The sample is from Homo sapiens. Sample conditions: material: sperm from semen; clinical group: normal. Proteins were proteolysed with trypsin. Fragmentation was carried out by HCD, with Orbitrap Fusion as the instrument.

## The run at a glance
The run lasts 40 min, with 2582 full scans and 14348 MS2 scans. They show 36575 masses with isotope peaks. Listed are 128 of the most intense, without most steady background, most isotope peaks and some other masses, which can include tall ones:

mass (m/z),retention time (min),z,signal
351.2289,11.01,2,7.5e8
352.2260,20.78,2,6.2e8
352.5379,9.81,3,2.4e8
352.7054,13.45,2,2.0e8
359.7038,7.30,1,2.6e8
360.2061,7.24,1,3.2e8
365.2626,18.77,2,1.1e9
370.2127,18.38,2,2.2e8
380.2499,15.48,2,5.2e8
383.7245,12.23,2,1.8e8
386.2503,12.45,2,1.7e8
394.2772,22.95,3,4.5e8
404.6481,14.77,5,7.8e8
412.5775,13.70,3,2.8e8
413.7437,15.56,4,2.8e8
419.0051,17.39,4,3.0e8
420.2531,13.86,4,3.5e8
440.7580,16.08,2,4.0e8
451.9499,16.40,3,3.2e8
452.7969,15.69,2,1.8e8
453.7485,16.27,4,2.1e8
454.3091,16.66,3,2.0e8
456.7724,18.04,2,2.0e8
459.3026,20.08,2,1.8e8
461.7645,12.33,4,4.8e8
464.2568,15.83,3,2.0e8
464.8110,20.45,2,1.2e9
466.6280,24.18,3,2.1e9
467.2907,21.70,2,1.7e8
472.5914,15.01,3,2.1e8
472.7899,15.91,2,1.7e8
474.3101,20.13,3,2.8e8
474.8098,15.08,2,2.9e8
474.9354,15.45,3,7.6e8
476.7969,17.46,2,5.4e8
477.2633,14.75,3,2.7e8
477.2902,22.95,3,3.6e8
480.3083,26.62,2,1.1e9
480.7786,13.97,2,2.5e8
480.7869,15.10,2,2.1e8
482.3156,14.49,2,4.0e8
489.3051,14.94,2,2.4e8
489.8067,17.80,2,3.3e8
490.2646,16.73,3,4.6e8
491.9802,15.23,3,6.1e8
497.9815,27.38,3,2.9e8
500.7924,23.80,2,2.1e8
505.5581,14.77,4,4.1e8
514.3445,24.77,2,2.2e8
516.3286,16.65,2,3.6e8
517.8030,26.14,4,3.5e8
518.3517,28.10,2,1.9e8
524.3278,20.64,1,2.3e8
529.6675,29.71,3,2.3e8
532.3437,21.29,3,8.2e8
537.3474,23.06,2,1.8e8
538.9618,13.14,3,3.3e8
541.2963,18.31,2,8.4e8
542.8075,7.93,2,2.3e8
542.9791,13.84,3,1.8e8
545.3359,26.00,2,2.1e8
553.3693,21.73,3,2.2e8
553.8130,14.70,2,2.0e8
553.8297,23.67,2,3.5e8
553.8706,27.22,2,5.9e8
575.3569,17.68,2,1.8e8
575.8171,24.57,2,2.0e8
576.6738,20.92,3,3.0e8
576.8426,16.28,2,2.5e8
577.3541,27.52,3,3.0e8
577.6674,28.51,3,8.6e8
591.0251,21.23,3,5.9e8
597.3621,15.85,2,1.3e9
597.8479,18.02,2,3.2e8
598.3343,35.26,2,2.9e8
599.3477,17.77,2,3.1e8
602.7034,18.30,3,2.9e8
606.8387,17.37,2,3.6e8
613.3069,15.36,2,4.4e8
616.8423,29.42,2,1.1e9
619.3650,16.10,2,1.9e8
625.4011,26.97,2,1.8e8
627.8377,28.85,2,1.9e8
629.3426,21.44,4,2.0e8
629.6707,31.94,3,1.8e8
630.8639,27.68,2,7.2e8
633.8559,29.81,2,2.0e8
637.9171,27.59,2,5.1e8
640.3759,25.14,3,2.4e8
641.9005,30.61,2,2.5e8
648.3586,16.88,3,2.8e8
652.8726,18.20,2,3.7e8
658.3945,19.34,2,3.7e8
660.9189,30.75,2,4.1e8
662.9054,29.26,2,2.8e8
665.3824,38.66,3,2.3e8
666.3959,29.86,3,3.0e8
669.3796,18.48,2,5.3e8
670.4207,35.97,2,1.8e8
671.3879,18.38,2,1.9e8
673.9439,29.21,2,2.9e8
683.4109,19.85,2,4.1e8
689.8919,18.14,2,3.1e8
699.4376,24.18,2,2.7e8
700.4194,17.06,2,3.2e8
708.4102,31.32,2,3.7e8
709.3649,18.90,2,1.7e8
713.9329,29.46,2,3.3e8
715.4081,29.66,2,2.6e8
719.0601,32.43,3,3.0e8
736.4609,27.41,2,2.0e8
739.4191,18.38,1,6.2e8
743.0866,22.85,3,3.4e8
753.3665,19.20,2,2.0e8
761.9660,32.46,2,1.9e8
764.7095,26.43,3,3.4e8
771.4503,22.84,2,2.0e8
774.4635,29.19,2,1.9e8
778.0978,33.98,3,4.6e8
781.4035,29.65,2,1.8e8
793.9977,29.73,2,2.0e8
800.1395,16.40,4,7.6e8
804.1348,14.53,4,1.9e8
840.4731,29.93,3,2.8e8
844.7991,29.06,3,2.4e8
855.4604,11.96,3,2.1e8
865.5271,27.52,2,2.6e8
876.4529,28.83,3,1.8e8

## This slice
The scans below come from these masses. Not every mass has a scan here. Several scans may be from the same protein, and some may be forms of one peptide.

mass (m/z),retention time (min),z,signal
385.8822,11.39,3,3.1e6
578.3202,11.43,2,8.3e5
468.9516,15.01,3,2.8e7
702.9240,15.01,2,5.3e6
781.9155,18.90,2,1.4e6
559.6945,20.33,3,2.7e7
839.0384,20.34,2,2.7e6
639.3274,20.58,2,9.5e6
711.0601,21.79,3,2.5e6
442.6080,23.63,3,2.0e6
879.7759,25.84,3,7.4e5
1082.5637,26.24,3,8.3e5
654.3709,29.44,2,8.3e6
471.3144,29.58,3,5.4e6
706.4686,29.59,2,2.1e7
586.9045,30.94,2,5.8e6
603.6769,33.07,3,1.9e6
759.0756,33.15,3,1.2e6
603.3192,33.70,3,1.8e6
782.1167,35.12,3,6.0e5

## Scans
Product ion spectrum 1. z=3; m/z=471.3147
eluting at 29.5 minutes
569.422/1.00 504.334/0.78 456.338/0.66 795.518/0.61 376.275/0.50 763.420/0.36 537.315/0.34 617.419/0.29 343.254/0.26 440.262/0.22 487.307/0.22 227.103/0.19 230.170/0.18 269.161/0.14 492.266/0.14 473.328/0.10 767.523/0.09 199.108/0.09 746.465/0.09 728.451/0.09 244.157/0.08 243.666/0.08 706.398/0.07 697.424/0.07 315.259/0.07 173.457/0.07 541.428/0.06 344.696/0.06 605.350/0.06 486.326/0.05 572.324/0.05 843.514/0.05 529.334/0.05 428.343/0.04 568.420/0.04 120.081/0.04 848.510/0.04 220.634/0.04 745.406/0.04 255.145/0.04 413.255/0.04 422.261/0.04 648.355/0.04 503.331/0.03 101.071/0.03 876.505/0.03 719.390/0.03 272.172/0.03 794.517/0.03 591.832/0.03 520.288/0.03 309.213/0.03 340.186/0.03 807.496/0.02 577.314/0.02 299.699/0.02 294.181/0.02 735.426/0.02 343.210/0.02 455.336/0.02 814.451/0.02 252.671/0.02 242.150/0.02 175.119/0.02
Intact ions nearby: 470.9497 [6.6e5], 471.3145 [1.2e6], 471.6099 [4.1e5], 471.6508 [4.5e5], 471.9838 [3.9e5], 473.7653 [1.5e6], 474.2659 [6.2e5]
Rank 1: [TMT6plex]-IIIPEIQK[TMT6plex]
How sure: very strong, 99%
Other possibilities: nothing close
From: Exportin-2 (CSE1L, P55060)
Annotation:
* 101.071 = immonium Q
* 199.108 = int PE-CO
* 227.103 = int PE
* 230.170 = cleaved tag
* 242.150 = int IQ
* 244.157 = y2-NH3++
* 252.671 = y2++
* 309.213 = y3++
* 315.259 = a1
* 340.186 = int IPE
* 343.254 = b1
* 376.275 = y1
* 413.255 = y5-H2O++
* 422.261 = y5++
* 428.343 = a2
* 456.338 = b2
* 486.326 = y2-H2O
* 487.307 = y2-NH3
* 504.334 = y2
* 541.428 = a3
* 569.422 = b3
* 617.419 = y3
* 728.451 = y4-H2O
* 746.465 = y4
* 767.523 = a5
* 795.518 = b5
* 843.514 = y5

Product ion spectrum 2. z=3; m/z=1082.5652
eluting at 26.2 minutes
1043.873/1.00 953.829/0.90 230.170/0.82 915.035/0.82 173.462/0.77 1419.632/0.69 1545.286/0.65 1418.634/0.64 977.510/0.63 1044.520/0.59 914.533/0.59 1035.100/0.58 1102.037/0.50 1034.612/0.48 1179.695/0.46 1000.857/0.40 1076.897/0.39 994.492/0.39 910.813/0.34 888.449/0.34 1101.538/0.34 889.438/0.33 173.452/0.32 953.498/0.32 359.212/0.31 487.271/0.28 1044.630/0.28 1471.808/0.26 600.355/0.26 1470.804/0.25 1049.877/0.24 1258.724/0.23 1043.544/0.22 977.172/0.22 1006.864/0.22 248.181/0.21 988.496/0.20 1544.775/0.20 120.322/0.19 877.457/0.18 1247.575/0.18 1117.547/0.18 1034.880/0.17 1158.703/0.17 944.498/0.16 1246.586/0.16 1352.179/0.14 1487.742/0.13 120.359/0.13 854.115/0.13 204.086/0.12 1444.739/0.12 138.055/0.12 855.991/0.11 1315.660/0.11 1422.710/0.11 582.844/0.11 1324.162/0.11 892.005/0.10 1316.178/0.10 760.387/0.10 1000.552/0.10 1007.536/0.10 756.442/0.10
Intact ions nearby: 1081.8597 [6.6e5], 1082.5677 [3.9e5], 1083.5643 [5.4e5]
Rank 1: [TMT6plex]-EQIC[Carbamidomethyl]EVEEGDK[TMT6plex]PDVDK[TMT6plex]AVEAAQV
How sure: very strong, 99%
Other possibilities: nothing close
From: Retinaldehyde dehydrogenase 3 (ALDH1A3, P47895)
Annotation:
* 230.170 = cleaved tag
* 359.212 = b1
* 487.271 = b2
* 600.355 = b3
* 760.387 = b4
* 888.449 = b11++
* 889.438 = b5
* 914.533 = y13++
* 915.035 = y13++ M+1
* 988.496 = b6
* 994.492 = b13++
* 1000.552 = y15++
* 1044.630 = y8
* 1076.897 = precursor-NH3+++
* 1101.538 = b15++
* 1102.037 = b15++ M+1
* 1117.547 = b7
* 1246.586 = b8
* 1258.724 = y10
* 1418.634 = b10
* 1419.632 = b10 M+1
* 1470.804 = y12
* 1471.808 = y12 M+1

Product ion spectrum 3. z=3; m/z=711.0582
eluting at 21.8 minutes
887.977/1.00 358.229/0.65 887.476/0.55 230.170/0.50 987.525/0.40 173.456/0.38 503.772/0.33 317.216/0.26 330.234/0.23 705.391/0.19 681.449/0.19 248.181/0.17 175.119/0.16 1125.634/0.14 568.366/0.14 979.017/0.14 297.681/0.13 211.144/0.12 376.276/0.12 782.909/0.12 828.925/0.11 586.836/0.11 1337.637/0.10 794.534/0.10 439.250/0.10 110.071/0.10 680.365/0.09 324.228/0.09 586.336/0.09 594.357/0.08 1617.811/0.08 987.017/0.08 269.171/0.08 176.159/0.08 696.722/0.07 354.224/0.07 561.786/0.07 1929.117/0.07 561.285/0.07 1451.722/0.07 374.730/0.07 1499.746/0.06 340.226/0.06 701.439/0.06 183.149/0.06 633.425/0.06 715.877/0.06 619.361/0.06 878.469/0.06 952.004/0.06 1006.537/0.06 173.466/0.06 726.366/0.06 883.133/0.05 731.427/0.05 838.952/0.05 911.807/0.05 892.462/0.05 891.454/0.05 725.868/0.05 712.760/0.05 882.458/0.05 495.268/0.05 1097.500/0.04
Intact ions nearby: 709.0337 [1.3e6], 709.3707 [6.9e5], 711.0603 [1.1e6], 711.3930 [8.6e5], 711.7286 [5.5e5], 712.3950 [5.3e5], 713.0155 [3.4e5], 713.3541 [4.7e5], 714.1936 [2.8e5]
Rank 1: [TMT6plex]-QPLLLSEDEEDTK[TMT6plex]R
How sure: very strong, 99%
Other possibilities: nothing close
From: Eukaryotic translation initiation factor 3 subunit C-like protein (EIF3CL, B5ME19) (or a close relative)
Annotation:
* 175.119 = y1
* 183.149 = int PL-CO
* 211.144 = int PL
* 230.170 = cleaved tag
* 317.216 = y3++
* 324.228 = int PLL
* 330.234 = a1
* 358.229 = b1
* 374.730 = y4++
* 439.250 = y5++
* 503.772 = y6++
* 561.285 = y7++
* 561.786 = y7++ M+1
* 568.366 = b3
* 633.425 = y3
* 681.449 = b4
* 705.391 = precursor-NH3+++
* 725.868 = y10++
* 726.366 = y10++ M+1
* 731.427 = y4-NH3
* 794.534 = b5
* 838.952 = y12++
* 878.469 = y13-H2O++
* 887.476 = y13++
* 887.977 = y13++ M+1
* 1006.537 = y6
* 1125.634 = b8
* 1337.637 = y9

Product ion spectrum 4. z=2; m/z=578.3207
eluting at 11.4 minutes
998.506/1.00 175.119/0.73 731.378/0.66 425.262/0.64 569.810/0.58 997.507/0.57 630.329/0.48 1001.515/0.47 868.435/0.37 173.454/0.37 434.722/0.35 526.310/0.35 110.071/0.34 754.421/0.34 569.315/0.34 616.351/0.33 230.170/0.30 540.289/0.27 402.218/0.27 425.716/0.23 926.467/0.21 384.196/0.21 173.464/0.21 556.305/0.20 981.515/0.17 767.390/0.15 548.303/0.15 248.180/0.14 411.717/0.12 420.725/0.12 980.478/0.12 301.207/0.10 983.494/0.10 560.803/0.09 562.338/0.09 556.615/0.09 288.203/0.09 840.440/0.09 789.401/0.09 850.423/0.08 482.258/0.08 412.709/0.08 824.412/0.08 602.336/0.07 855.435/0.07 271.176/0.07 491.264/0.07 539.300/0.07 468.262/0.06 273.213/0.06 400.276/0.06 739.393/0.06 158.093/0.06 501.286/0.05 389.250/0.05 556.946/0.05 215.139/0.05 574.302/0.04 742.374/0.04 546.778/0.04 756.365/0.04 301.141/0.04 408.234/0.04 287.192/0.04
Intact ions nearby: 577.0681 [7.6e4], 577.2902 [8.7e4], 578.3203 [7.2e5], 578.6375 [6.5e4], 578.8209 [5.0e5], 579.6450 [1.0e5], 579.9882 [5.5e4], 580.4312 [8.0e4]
Rank 1: [TMT6plex]-GDVEHTIR
How sure: very strong, 99%
Other possibilities: nothing close
From: GMP reductase 2 (GMPR2, Q9P2T1)
Annotation:
* 110.071 = immonium H
* 158.093 = y1-NH3
* 175.119 = y1
* 215.139 = int TI
* 230.170 = cleaved tag
* 271.176 = y2-NH3
* 287.192 = b1
* 288.203 = y2
* 384.196 = b5++
* 389.250 = y3
* 402.218 = b2
* 425.716 = b6-H2O++
* 434.722 = b6++
* 482.258 = b7-H2O++
* 491.264 = b7++
* 501.286 = b3
* 526.310 = y4
* 569.315 = precursor-H2O++
* 569.810 = precursor-NH3++
* 602.336 = a4
* 630.329 = b4
* 739.393 = a5
* 754.421 = y6
* 767.390 = b5
* 840.440 = a6
* 850.423 = b6-H2O
* 868.435 = b6
* 981.515 = b7

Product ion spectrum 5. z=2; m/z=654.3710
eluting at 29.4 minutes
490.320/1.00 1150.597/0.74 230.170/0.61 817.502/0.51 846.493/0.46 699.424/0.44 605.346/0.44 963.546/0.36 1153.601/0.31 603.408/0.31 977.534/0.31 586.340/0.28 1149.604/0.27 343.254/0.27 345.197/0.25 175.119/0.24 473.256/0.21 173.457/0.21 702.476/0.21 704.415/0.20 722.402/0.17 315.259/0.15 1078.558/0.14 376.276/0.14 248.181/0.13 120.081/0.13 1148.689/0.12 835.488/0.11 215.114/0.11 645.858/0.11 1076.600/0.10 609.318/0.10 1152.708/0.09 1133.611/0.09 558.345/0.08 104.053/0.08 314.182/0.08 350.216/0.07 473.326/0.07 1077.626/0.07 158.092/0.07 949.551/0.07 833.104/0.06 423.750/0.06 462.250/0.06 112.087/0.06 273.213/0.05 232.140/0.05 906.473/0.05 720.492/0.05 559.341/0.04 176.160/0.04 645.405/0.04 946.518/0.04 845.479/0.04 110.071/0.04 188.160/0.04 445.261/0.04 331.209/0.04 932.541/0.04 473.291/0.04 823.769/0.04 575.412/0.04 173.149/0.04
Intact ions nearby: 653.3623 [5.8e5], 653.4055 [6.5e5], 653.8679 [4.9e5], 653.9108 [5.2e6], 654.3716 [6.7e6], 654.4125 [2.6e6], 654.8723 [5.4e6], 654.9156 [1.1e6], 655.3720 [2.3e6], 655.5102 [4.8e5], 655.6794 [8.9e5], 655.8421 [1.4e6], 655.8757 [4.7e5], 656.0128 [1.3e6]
Rank 1: [TMT6plex]-DQIIFMVGR
How sure: very strong, 99%
Other possibilities: nothing close
From: RAF proto-oncogene serine/threonine-protein kinase (RAF1, P04049) (or a close relative)
Annotation:
* 104.053 = immonium M
* 112.087 = immonium R-NH3
* 120.081 = immonium F
* 158.092 = y1-NH3
* 175.119 = y1
* 215.114 = y2-NH3
* 230.170 = cleaved tag
* 232.140 = y2
* 314.182 = y3-NH3
* 331.209 = y3
* 345.197 = b1
* 445.261 = a2
* 462.250 = y4
* 473.256 = b2
* 558.345 = a3
* 586.340 = b3
* 609.318 = y5
* 645.858 = precursor-NH3++
* 699.424 = b4
* 722.402 = y6
* 835.488 = y7
* 846.493 = b5
* 946.518 = y8-NH3
* 963.546 = y8
* 977.534 = b6
* 1076.600 = b7

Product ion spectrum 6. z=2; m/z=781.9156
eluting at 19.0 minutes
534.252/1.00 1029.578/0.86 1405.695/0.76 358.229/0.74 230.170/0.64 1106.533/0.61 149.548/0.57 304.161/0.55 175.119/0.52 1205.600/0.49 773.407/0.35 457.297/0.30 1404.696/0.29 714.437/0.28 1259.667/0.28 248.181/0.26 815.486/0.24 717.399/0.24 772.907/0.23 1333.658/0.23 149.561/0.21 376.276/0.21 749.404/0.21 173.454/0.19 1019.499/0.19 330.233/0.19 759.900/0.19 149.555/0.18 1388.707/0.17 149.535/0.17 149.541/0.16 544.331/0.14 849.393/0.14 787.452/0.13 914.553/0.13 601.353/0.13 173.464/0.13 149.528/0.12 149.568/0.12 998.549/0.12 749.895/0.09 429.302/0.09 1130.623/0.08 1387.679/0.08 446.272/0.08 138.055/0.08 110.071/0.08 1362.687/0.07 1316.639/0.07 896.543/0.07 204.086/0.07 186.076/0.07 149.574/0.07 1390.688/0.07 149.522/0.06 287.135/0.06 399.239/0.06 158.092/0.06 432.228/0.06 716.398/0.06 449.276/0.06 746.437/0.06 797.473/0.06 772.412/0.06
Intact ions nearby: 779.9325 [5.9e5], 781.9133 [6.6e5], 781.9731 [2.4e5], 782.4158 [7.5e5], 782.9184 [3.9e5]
Rank 1: [TMT6plex]-QVSGLTVDTEER
How sure: very strong, 99%
Other possibilities: nothing close
From: Eukaryotic translation initiation factor 4 gamma 3 (EIF4G3, O43432)
Annotation:
* 158.092 = y1-NH3
* 175.119 = y1
* 230.170 = cleaved tag
* 287.135 = y2-NH3
* 304.161 = y2
* 330.233 = a1
* 358.229 = b1
* 429.302 = a2
* 457.297 = b2
* 534.252 = y4
* 544.331 = b3
* 601.353 = b4
* 714.437 = b5
* 772.907 = precursor-H2O++
* 773.407 = precursor-NH3++
* 797.473 = b6-H2O
* 815.486 = b6
* 849.393 = y7
* 896.543 = b7-H2O
* 914.553 = b7
* 1019.499 = y9
* 1029.578 = b8
* 1106.533 = y10
* 1130.623 = b9
* 1205.600 = y11
* 1259.667 = b10
* 1388.707 = b11

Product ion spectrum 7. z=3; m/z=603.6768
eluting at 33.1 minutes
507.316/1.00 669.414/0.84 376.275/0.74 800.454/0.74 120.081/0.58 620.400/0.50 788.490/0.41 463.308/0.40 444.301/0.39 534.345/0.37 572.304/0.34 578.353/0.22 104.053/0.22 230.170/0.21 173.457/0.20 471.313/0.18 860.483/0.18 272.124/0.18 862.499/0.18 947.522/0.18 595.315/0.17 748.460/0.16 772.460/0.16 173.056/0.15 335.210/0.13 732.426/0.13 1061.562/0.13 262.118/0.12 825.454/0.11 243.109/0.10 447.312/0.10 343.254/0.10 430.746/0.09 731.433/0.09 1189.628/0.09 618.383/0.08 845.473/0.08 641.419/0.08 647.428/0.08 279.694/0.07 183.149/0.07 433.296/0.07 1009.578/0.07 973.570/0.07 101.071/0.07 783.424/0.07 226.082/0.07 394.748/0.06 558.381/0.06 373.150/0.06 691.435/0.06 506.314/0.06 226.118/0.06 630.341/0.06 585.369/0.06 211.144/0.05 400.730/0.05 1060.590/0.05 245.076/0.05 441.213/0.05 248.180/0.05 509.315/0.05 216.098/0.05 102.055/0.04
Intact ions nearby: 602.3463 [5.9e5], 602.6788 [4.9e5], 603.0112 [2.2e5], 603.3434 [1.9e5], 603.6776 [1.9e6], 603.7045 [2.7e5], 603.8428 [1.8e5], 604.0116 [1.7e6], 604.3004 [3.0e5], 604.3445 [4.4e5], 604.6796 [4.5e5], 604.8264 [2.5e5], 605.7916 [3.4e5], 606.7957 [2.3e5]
Rank 1: [TMT6plex]-LTPQMFNQLMK[TMT6plex]
How sure: very strong, 99%
Other possibilities: nothing close
From: Eukaryotic translation initiation factor 4 gamma 3 (EIF4G3, O43432)
Annotation:
* 101.071 = immonium Q
* 104.053 = immonium M
* 120.081 = immonium F
* 226.118 = int PQ
* 230.170 = cleaved tag
* 243.109 = int NQ
* 262.118 = int FN
* 343.254 = b1
* 376.275 = y1
* 444.301 = b2
* 507.316 = y2
* 620.400 = y3
* 641.419 = a4
* 669.414 = b4
* 731.433 = y4-NH3
* 748.460 = y4
* 772.460 = a5
* 783.424 = b5-NH3
* 800.454 = b5
* 845.473 = y5-NH3
* 862.499 = y5
* 947.522 = b6
* 1009.578 = y6
* 1061.562 = b7
* 1189.628 = b8

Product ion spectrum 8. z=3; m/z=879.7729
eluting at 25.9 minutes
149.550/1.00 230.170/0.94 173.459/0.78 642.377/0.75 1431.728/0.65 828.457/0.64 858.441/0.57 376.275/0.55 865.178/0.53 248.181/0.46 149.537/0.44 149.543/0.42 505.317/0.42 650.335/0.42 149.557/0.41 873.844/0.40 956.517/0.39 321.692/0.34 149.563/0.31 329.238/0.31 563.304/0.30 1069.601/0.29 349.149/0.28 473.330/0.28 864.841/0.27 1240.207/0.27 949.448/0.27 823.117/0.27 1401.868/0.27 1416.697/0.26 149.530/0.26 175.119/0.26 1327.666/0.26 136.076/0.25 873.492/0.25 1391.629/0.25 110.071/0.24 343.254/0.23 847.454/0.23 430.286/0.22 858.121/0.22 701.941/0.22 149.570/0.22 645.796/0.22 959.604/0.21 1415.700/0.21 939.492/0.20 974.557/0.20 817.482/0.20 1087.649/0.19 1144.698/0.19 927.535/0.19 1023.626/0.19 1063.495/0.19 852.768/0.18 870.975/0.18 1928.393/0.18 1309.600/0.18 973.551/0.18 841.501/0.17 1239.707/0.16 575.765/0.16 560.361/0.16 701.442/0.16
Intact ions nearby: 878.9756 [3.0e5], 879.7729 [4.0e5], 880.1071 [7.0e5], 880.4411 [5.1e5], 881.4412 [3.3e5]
Rank 1: [TMT6plex]-GFESPSDNSSAM[Oxidation]LLQWHEK[TMT6plex]
How sure: very strong, 99%
Other possibilities: nothing close
From: Actin-related protein 2/3 complex subunit 5 (ARPC5, O15511)
Annotation:
* 110.071 = immonium H
* 230.170 = cleaved tag
* 321.692 = y3++
* 376.275 = y1
* 505.317 = y2
* 563.304 = b3
* 642.377 = y3
* 650.335 = b4
* 828.457 = y4
* 858.441 = precursor-CH4SO+++
* 939.492 = y5-NH3
* 949.448 = b7
* 956.517 = y5
* 1063.495 = b8
* 1069.601 = y6
* 1391.629 = b12-CH4SO

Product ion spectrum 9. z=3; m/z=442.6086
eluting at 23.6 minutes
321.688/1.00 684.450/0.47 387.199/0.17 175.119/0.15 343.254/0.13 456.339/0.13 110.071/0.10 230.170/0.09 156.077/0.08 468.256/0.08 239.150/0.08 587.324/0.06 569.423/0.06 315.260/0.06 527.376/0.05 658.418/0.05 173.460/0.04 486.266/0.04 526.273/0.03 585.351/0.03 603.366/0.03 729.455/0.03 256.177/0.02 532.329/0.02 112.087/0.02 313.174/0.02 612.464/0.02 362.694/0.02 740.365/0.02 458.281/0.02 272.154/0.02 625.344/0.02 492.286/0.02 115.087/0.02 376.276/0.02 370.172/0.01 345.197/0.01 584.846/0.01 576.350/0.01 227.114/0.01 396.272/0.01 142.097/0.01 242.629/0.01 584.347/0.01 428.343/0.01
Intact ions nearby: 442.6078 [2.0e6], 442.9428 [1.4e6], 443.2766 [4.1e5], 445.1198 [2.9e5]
Rank 1: [TMT6plex]-ILLDVRPDR
How sure: very strong, 99%
Other possibilities: nothing close
From: Probable ATP-dependent RNA helicase DDX53 (DDX53, Q86TM3) (or a close relative)
Annotation:
* 112.087 = immonium R-NH3
* 175.119 = y1
* 230.170 = cleaved tag
* 256.177 = int VR
* 272.154 = y4++
* 313.174 = y5-NH3++
* 315.260 = a1
* 321.688 = y5++
* 343.254 = b1
* 370.172 = y3-NH3
* 387.199 = y3
* 428.343 = a2
* 456.339 = b2
* 468.256 = int DVRP
* 492.286 = y8++
* 526.273 = y4-NH3
* 569.423 = b3
* 576.350 = b8++
* 625.344 = y5-NH3
* 684.450 = b4
* 740.365 = y6-NH3

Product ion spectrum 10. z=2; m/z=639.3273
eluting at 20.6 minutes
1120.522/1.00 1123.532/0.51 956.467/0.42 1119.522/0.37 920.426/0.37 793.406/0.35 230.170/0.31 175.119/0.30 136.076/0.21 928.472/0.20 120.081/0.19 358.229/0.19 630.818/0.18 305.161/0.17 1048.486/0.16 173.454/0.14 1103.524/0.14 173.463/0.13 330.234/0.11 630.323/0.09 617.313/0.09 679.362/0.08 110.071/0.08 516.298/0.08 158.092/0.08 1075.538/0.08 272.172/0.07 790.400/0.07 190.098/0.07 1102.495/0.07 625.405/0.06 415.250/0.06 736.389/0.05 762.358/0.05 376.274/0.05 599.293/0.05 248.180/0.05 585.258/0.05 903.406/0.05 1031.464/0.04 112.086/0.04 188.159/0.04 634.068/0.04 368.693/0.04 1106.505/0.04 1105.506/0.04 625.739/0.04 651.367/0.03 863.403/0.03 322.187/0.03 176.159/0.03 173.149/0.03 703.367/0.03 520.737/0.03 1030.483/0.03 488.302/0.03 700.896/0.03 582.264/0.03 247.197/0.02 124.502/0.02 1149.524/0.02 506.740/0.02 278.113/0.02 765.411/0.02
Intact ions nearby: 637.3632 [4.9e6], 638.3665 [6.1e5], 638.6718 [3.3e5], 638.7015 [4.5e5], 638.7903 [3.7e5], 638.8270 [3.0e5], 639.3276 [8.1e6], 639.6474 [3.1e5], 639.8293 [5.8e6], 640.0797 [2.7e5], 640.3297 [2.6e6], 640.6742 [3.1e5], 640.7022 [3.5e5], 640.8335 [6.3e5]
Rank 1: [TMT6plex]-QGTYGGYFR
How sure: very strong, 99%
Other possibilities: nothing close
From: Eukaryotic translation initiation factor 3 subunit C-like protein (EIF3CL, B5ME19) (or a close relative)
Annotation:
* 112.086 = immonium R-NH3
* 120.081 = immonium F
* 136.076 = immonium Y
* 158.092 = y1-NH3
* 175.119 = y1
* 230.170 = cleaved tag
* 278.113 = int YGG
* 305.161 = y2-NH3
* 322.187 = y2
* 330.234 = a1
* 358.229 = b1
* 415.250 = b2
* 488.302 = a3
* 516.298 = b3
* 582.264 = y5-NH3
* 599.293 = y5
* 630.323 = precursor-H2O++
* 630.818 = precursor-NH3++
* 651.367 = a4
* 679.362 = b4
* 736.389 = b5
* 762.358 = y6
* 765.411 = a6
* 793.406 = b6
* 863.403 = y7
* 903.406 = y8-NH3
* 920.426 = y8
* 928.472 = a7
* 956.467 = b7

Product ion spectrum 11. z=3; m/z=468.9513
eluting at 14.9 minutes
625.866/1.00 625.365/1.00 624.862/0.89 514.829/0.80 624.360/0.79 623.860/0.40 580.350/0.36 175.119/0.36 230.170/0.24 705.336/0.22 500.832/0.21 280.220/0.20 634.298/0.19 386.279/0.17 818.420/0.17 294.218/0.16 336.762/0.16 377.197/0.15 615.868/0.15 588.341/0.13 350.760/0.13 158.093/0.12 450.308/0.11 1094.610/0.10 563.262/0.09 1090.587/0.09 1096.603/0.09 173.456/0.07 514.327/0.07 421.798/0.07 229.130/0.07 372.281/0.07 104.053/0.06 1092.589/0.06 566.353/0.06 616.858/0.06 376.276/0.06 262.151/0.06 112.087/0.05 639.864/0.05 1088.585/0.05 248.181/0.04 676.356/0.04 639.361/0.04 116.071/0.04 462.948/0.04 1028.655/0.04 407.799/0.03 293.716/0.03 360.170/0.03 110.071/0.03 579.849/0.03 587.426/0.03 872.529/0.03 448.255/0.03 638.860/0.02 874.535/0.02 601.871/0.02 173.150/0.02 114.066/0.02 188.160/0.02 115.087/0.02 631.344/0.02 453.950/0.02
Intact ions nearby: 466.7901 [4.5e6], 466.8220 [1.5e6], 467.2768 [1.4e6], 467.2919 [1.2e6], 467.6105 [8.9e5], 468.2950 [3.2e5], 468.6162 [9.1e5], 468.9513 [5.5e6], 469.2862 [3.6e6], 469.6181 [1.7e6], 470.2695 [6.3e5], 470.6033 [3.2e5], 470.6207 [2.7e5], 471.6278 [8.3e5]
Rank 1: [TMT6plex]-K[TMT6plex]IAAGEMAR
How sure: strong, 90%
Other possibilities: nothing close
Annotation:
* 104.053 = immonium M
* 112.087 = immonium R-NH3
* 158.093 = y1-NH3
* 175.119 = y1
* 229.130 = y2-NH3
* 230.170 = cleaved tag
* 294.218 = b1++
* 350.760 = b2++
* 360.170 = y3-NH3
* 377.197 = y3
* 386.279 = b3++
* 421.798 = b4++
* 450.308 = b5++
* 462.948 = precursor-H2O+++
* 514.829 = b6++
* 563.262 = y5
* 580.350 = b7++
* 587.426 = b1
* 615.868 = b8++
* 634.298 = y6
* 705.336 = y7
* 818.420 = y8
* 1028.655 = b6

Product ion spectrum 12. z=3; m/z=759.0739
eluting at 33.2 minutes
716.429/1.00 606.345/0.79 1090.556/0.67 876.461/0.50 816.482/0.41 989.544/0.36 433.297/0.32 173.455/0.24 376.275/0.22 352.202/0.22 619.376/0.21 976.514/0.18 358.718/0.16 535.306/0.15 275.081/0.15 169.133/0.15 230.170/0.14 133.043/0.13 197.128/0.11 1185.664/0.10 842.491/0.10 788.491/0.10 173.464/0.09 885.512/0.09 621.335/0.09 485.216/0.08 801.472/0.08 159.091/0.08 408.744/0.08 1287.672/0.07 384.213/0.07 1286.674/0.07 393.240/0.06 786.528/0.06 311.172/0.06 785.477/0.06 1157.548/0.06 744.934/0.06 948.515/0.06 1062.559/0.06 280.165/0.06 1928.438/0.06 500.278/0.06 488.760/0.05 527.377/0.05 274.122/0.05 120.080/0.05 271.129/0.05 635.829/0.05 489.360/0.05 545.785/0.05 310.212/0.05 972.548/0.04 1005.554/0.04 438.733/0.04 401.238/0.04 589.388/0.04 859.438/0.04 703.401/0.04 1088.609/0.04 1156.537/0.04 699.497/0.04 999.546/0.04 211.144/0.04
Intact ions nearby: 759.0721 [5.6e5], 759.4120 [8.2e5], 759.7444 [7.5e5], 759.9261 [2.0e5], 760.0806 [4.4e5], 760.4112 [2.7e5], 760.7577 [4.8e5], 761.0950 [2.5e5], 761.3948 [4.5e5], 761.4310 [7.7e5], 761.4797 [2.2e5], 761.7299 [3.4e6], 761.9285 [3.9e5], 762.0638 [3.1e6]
Rank 1: [TMT6plex]-SAFAPIC[Carbamidomethyl]NPVLC[Carbamidomethyl]PWGK[TMT6plex]
How sure: very strong, 99%
Other possibilities: nothing close
From: S-formylglutathione hydrolase (ESD, P10768)
Annotation:
* 120.080 = immonium F
* 133.043 = immonium C(cam)
* 159.091 = immonium W
* 169.133 = int PV-CO
* 197.128 = int PV
* 211.144 = int PI
* 230.170 = cleaved tag
* 274.122 = int IC[Carbamidomethyl]
* 275.081 = int C[Carbamidomethyl]N
* 310.212 = int PVL
* 311.172 = int NPV
* 358.718 = y4++
* 376.275 = y1
* 433.297 = y2
* 438.733 = y5++
* 485.216 = int PIC[Carbamidomethyl]N
* 535.306 = b3
* 606.345 = b4
* 619.376 = y3
* 703.401 = b5
* 716.429 = y4
* 788.491 = a6
* 816.482 = b6
* 859.438 = y5-NH3
* 876.461 = y5
* 948.515 = a7
* 976.514 = b7
* 989.544 = y6
* 1062.559 = a8
* 1088.609 = y7
* 1090.556 = b8
* 1185.664 = y8
* 1286.674 = b10
* 1287.672 = b10 M+1

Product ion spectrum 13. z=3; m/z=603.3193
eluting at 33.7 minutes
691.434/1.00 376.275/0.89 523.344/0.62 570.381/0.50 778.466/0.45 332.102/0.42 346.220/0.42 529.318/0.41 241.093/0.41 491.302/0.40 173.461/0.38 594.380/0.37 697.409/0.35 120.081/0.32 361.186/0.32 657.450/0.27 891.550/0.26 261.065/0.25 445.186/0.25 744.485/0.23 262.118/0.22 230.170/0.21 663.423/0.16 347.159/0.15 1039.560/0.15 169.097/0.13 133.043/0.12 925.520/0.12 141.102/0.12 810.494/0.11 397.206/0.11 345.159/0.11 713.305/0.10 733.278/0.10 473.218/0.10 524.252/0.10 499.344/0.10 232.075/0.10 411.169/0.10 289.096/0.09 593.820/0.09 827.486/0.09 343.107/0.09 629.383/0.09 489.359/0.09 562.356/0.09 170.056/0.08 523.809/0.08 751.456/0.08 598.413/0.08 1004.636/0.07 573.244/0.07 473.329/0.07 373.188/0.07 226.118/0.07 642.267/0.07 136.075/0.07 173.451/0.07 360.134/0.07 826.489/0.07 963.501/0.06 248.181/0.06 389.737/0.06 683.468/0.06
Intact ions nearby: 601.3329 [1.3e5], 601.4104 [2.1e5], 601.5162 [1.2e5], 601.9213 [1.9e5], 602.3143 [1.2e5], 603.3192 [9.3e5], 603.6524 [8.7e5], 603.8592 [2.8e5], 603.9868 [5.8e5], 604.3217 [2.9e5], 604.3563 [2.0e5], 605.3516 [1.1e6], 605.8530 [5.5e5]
Rank 1: no peptide assigned

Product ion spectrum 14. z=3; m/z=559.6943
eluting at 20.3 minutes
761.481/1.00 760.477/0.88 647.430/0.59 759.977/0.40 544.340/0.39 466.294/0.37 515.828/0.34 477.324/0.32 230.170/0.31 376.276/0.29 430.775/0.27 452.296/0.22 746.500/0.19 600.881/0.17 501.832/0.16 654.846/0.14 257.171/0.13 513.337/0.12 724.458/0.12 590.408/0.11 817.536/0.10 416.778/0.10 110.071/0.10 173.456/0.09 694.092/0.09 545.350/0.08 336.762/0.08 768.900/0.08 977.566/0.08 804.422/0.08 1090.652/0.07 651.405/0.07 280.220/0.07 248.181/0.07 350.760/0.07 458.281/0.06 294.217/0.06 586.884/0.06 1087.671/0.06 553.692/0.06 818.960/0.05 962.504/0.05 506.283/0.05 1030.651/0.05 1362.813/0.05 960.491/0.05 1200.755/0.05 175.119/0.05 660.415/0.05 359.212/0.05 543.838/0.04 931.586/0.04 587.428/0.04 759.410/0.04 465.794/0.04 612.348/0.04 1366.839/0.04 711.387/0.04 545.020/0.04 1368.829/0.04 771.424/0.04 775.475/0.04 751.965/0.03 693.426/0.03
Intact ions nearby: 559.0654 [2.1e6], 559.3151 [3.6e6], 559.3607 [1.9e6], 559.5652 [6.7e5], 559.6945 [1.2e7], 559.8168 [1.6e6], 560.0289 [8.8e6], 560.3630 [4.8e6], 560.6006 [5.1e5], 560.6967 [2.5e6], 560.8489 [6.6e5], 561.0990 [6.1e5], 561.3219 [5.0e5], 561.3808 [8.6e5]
Rank 1: [TMT6plex]-K[TMT6plex]IC[Carbamidomethyl]AVGITK[TMT6plex]
How sure: very strong, 99%
Other possibilities: nothing close
From: Exportin-2 (CSE1L, P55060)
Annotation:
* 230.170 = cleaved tag
* 294.217 = b1++
* 350.760 = b2++
* 376.276 = y1
* 430.775 = b3++
* 466.294 = b4++
* 477.324 = y2
* 515.828 = b5++
* 544.340 = b6++
* 553.692 = precursor-H2O+++
* 587.428 = b1
* 590.408 = y3
* 600.881 = b7++
* 647.430 = y4
* 651.405 = b8++
* 746.500 = y5
* 817.536 = y6
* 931.586 = b4
* 977.566 = y7
* 1030.651 = b5
* 1087.671 = b6
* 1090.652 = y8
* 1200.755 = b7

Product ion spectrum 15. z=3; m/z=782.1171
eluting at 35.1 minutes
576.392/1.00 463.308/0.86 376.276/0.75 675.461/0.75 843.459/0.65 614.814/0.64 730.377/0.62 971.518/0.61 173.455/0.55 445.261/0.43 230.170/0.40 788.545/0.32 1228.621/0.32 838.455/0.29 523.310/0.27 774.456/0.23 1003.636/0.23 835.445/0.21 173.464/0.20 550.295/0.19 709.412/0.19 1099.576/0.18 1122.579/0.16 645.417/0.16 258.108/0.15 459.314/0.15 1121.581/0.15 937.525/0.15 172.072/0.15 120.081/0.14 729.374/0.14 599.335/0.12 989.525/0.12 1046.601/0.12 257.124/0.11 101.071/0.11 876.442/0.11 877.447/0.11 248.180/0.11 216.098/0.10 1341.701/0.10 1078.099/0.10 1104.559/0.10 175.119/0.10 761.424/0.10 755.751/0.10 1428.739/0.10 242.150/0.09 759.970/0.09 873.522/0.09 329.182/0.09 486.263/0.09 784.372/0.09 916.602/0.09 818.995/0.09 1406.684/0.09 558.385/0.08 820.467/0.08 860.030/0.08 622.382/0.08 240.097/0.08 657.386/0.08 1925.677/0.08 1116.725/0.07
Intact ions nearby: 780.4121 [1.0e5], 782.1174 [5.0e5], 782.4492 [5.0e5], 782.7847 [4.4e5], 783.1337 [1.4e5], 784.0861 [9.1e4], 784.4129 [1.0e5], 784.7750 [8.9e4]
Rank 1: [TMT6plex]-SQPGMLQQELSQLVLSK[TMT6plex]
How sure: very strong, 99%
Other possibilities: nothing close
From: Spermidine/spermine N(1)-acetyltransferase-like protein 1 (SATL1, Q86VE3)
Annotation:
* 101.071 = immonium Q
* 216.098 = int SQ
* 230.170 = cleaved tag
* 240.097 = int QE-H2O
* 242.150 = int LQ
* 257.124 = int QQ
* 258.108 = int QE
* 329.182 = int LSQ
* 376.276 = y1
* 445.261 = b2
* 463.308 = y2
* 558.385 = y3-H2O
* 576.392 = y3
* 599.335 = b4
* 675.461 = y4
* 730.377 = b5
* 788.545 = y5
* 843.459 = b6
* 916.602 = y6
* 971.518 = b7
* 1003.636 = y7
* 1099.576 = b8
* 1116.725 = y8
* 1228.621 = b9
* 1341.701 = b10
* 1428.739 = b11

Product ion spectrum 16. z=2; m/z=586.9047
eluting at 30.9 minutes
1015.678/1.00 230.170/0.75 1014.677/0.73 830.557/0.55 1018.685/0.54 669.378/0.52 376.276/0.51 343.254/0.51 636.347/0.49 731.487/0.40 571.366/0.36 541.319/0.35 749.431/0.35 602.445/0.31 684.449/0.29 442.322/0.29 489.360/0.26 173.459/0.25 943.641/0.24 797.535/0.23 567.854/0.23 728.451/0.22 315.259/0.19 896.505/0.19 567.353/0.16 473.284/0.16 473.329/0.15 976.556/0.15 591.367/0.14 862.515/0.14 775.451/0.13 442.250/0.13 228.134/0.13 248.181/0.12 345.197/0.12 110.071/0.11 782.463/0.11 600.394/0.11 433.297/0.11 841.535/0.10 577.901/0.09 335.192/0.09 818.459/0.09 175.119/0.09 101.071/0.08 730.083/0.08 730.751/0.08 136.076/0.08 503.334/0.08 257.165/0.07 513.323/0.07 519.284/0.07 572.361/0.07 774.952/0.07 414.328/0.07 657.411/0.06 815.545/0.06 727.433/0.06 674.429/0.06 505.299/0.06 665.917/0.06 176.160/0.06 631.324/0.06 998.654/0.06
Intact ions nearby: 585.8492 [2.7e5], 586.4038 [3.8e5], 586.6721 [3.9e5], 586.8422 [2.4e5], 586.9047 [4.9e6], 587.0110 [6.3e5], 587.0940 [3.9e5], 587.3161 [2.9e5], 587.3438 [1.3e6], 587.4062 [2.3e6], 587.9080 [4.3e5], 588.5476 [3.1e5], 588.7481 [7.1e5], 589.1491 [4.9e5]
Rank 1: not identified

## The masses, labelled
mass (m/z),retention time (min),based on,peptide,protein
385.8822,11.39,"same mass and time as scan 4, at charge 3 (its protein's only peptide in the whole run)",[TMT6plex]-GDVEHTIR,GMPR2 (rests on one peptide)
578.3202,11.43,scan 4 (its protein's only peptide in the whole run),[TMT6plex]-GDVEHTIR,GMPR2 (rests on one peptide)
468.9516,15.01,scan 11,[TMT6plex]-K[TMT6plex]IAAGEMAR,-
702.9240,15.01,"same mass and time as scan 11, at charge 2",[TMT6plex]-K[TMT6plex]IAAGEMAR,-
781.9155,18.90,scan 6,[TMT6plex]-QVSGLTVDTEER,EIF4G3
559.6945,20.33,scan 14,[TMT6plex]-K[TMT6plex]IC[Carbamidomethyl]AVGITK[TMT6plex],CSE1L
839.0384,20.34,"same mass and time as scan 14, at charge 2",[TMT6plex]-K[TMT6plex]IC[Carbamidomethyl]AVGITK[TMT6plex],CSE1L
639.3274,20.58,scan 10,[TMT6plex]-QGTYGGYFR,EIF3CL (or a close relative)
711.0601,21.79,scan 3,[TMT6plex]-QPLLLSEDEEDTK[TMT6plex]R,EIF3CL (or a close relative)
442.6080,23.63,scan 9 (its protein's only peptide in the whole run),[TMT6plex]-ILLDVRPDR,DDX53 (or a close relative) (rests on one peptide)
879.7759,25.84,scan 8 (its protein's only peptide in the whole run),[TMT6plex]-GFESPSDNSSAM[Oxidation]LLQWHEK[TMT6plex],ARPC5 (rests on one peptide)
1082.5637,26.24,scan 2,[TMT6plex]-EQIC[Carbamidomethyl]EVEEGDK[TMT6plex]PDVDK[TMT6plex]AVEAAQV,ALDH1A3
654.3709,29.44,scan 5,[TMT6plex]-DQIIFMVGR,RAF1 (or a close relative)
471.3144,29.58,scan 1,[TMT6plex]-IIIPEIQK[TMT6plex],CSE1L
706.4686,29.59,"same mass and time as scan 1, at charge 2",[TMT6plex]-IIIPEIQK[TMT6plex],CSE1L
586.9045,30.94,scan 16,no label,-
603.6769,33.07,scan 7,[TMT6plex]-LTPQMFNQLMK[TMT6plex],EIF4G3
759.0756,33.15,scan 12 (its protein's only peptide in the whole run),[TMT6plex]-SAFAPIC[Carbamidomethyl]NPVLC[Carbamidomethyl]PWGK[TMT6plex],ESD (rests on one peptide)
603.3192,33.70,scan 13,no label,-
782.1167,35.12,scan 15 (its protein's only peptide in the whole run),[TMT6plex]-SQPGMLQQELSQLVLSK[TMT6plex],SATL1 (rests on one peptide)

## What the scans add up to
- Scans 1 and 14: 2 peptides of Exportin-2 (CSE1L, P55060). These scans cover residues 825-832 and 840-848 of its 971 residues.
- Scans 3 and 10: 2 peptides of Eukaryotic translation initiation factor 3 subunit C-like protein (EIF3CL, B5ME19). These scans cover residues 34-47 and 879-887 of its 914 residues. Each could also come from a close relative.
- Scans 6 and 7: 2 peptides of Eukaryotic translation initiation factor 4 gamma 3 (EIF4G3, O43432). These scans cover residues 765-787 of its 1585 residues.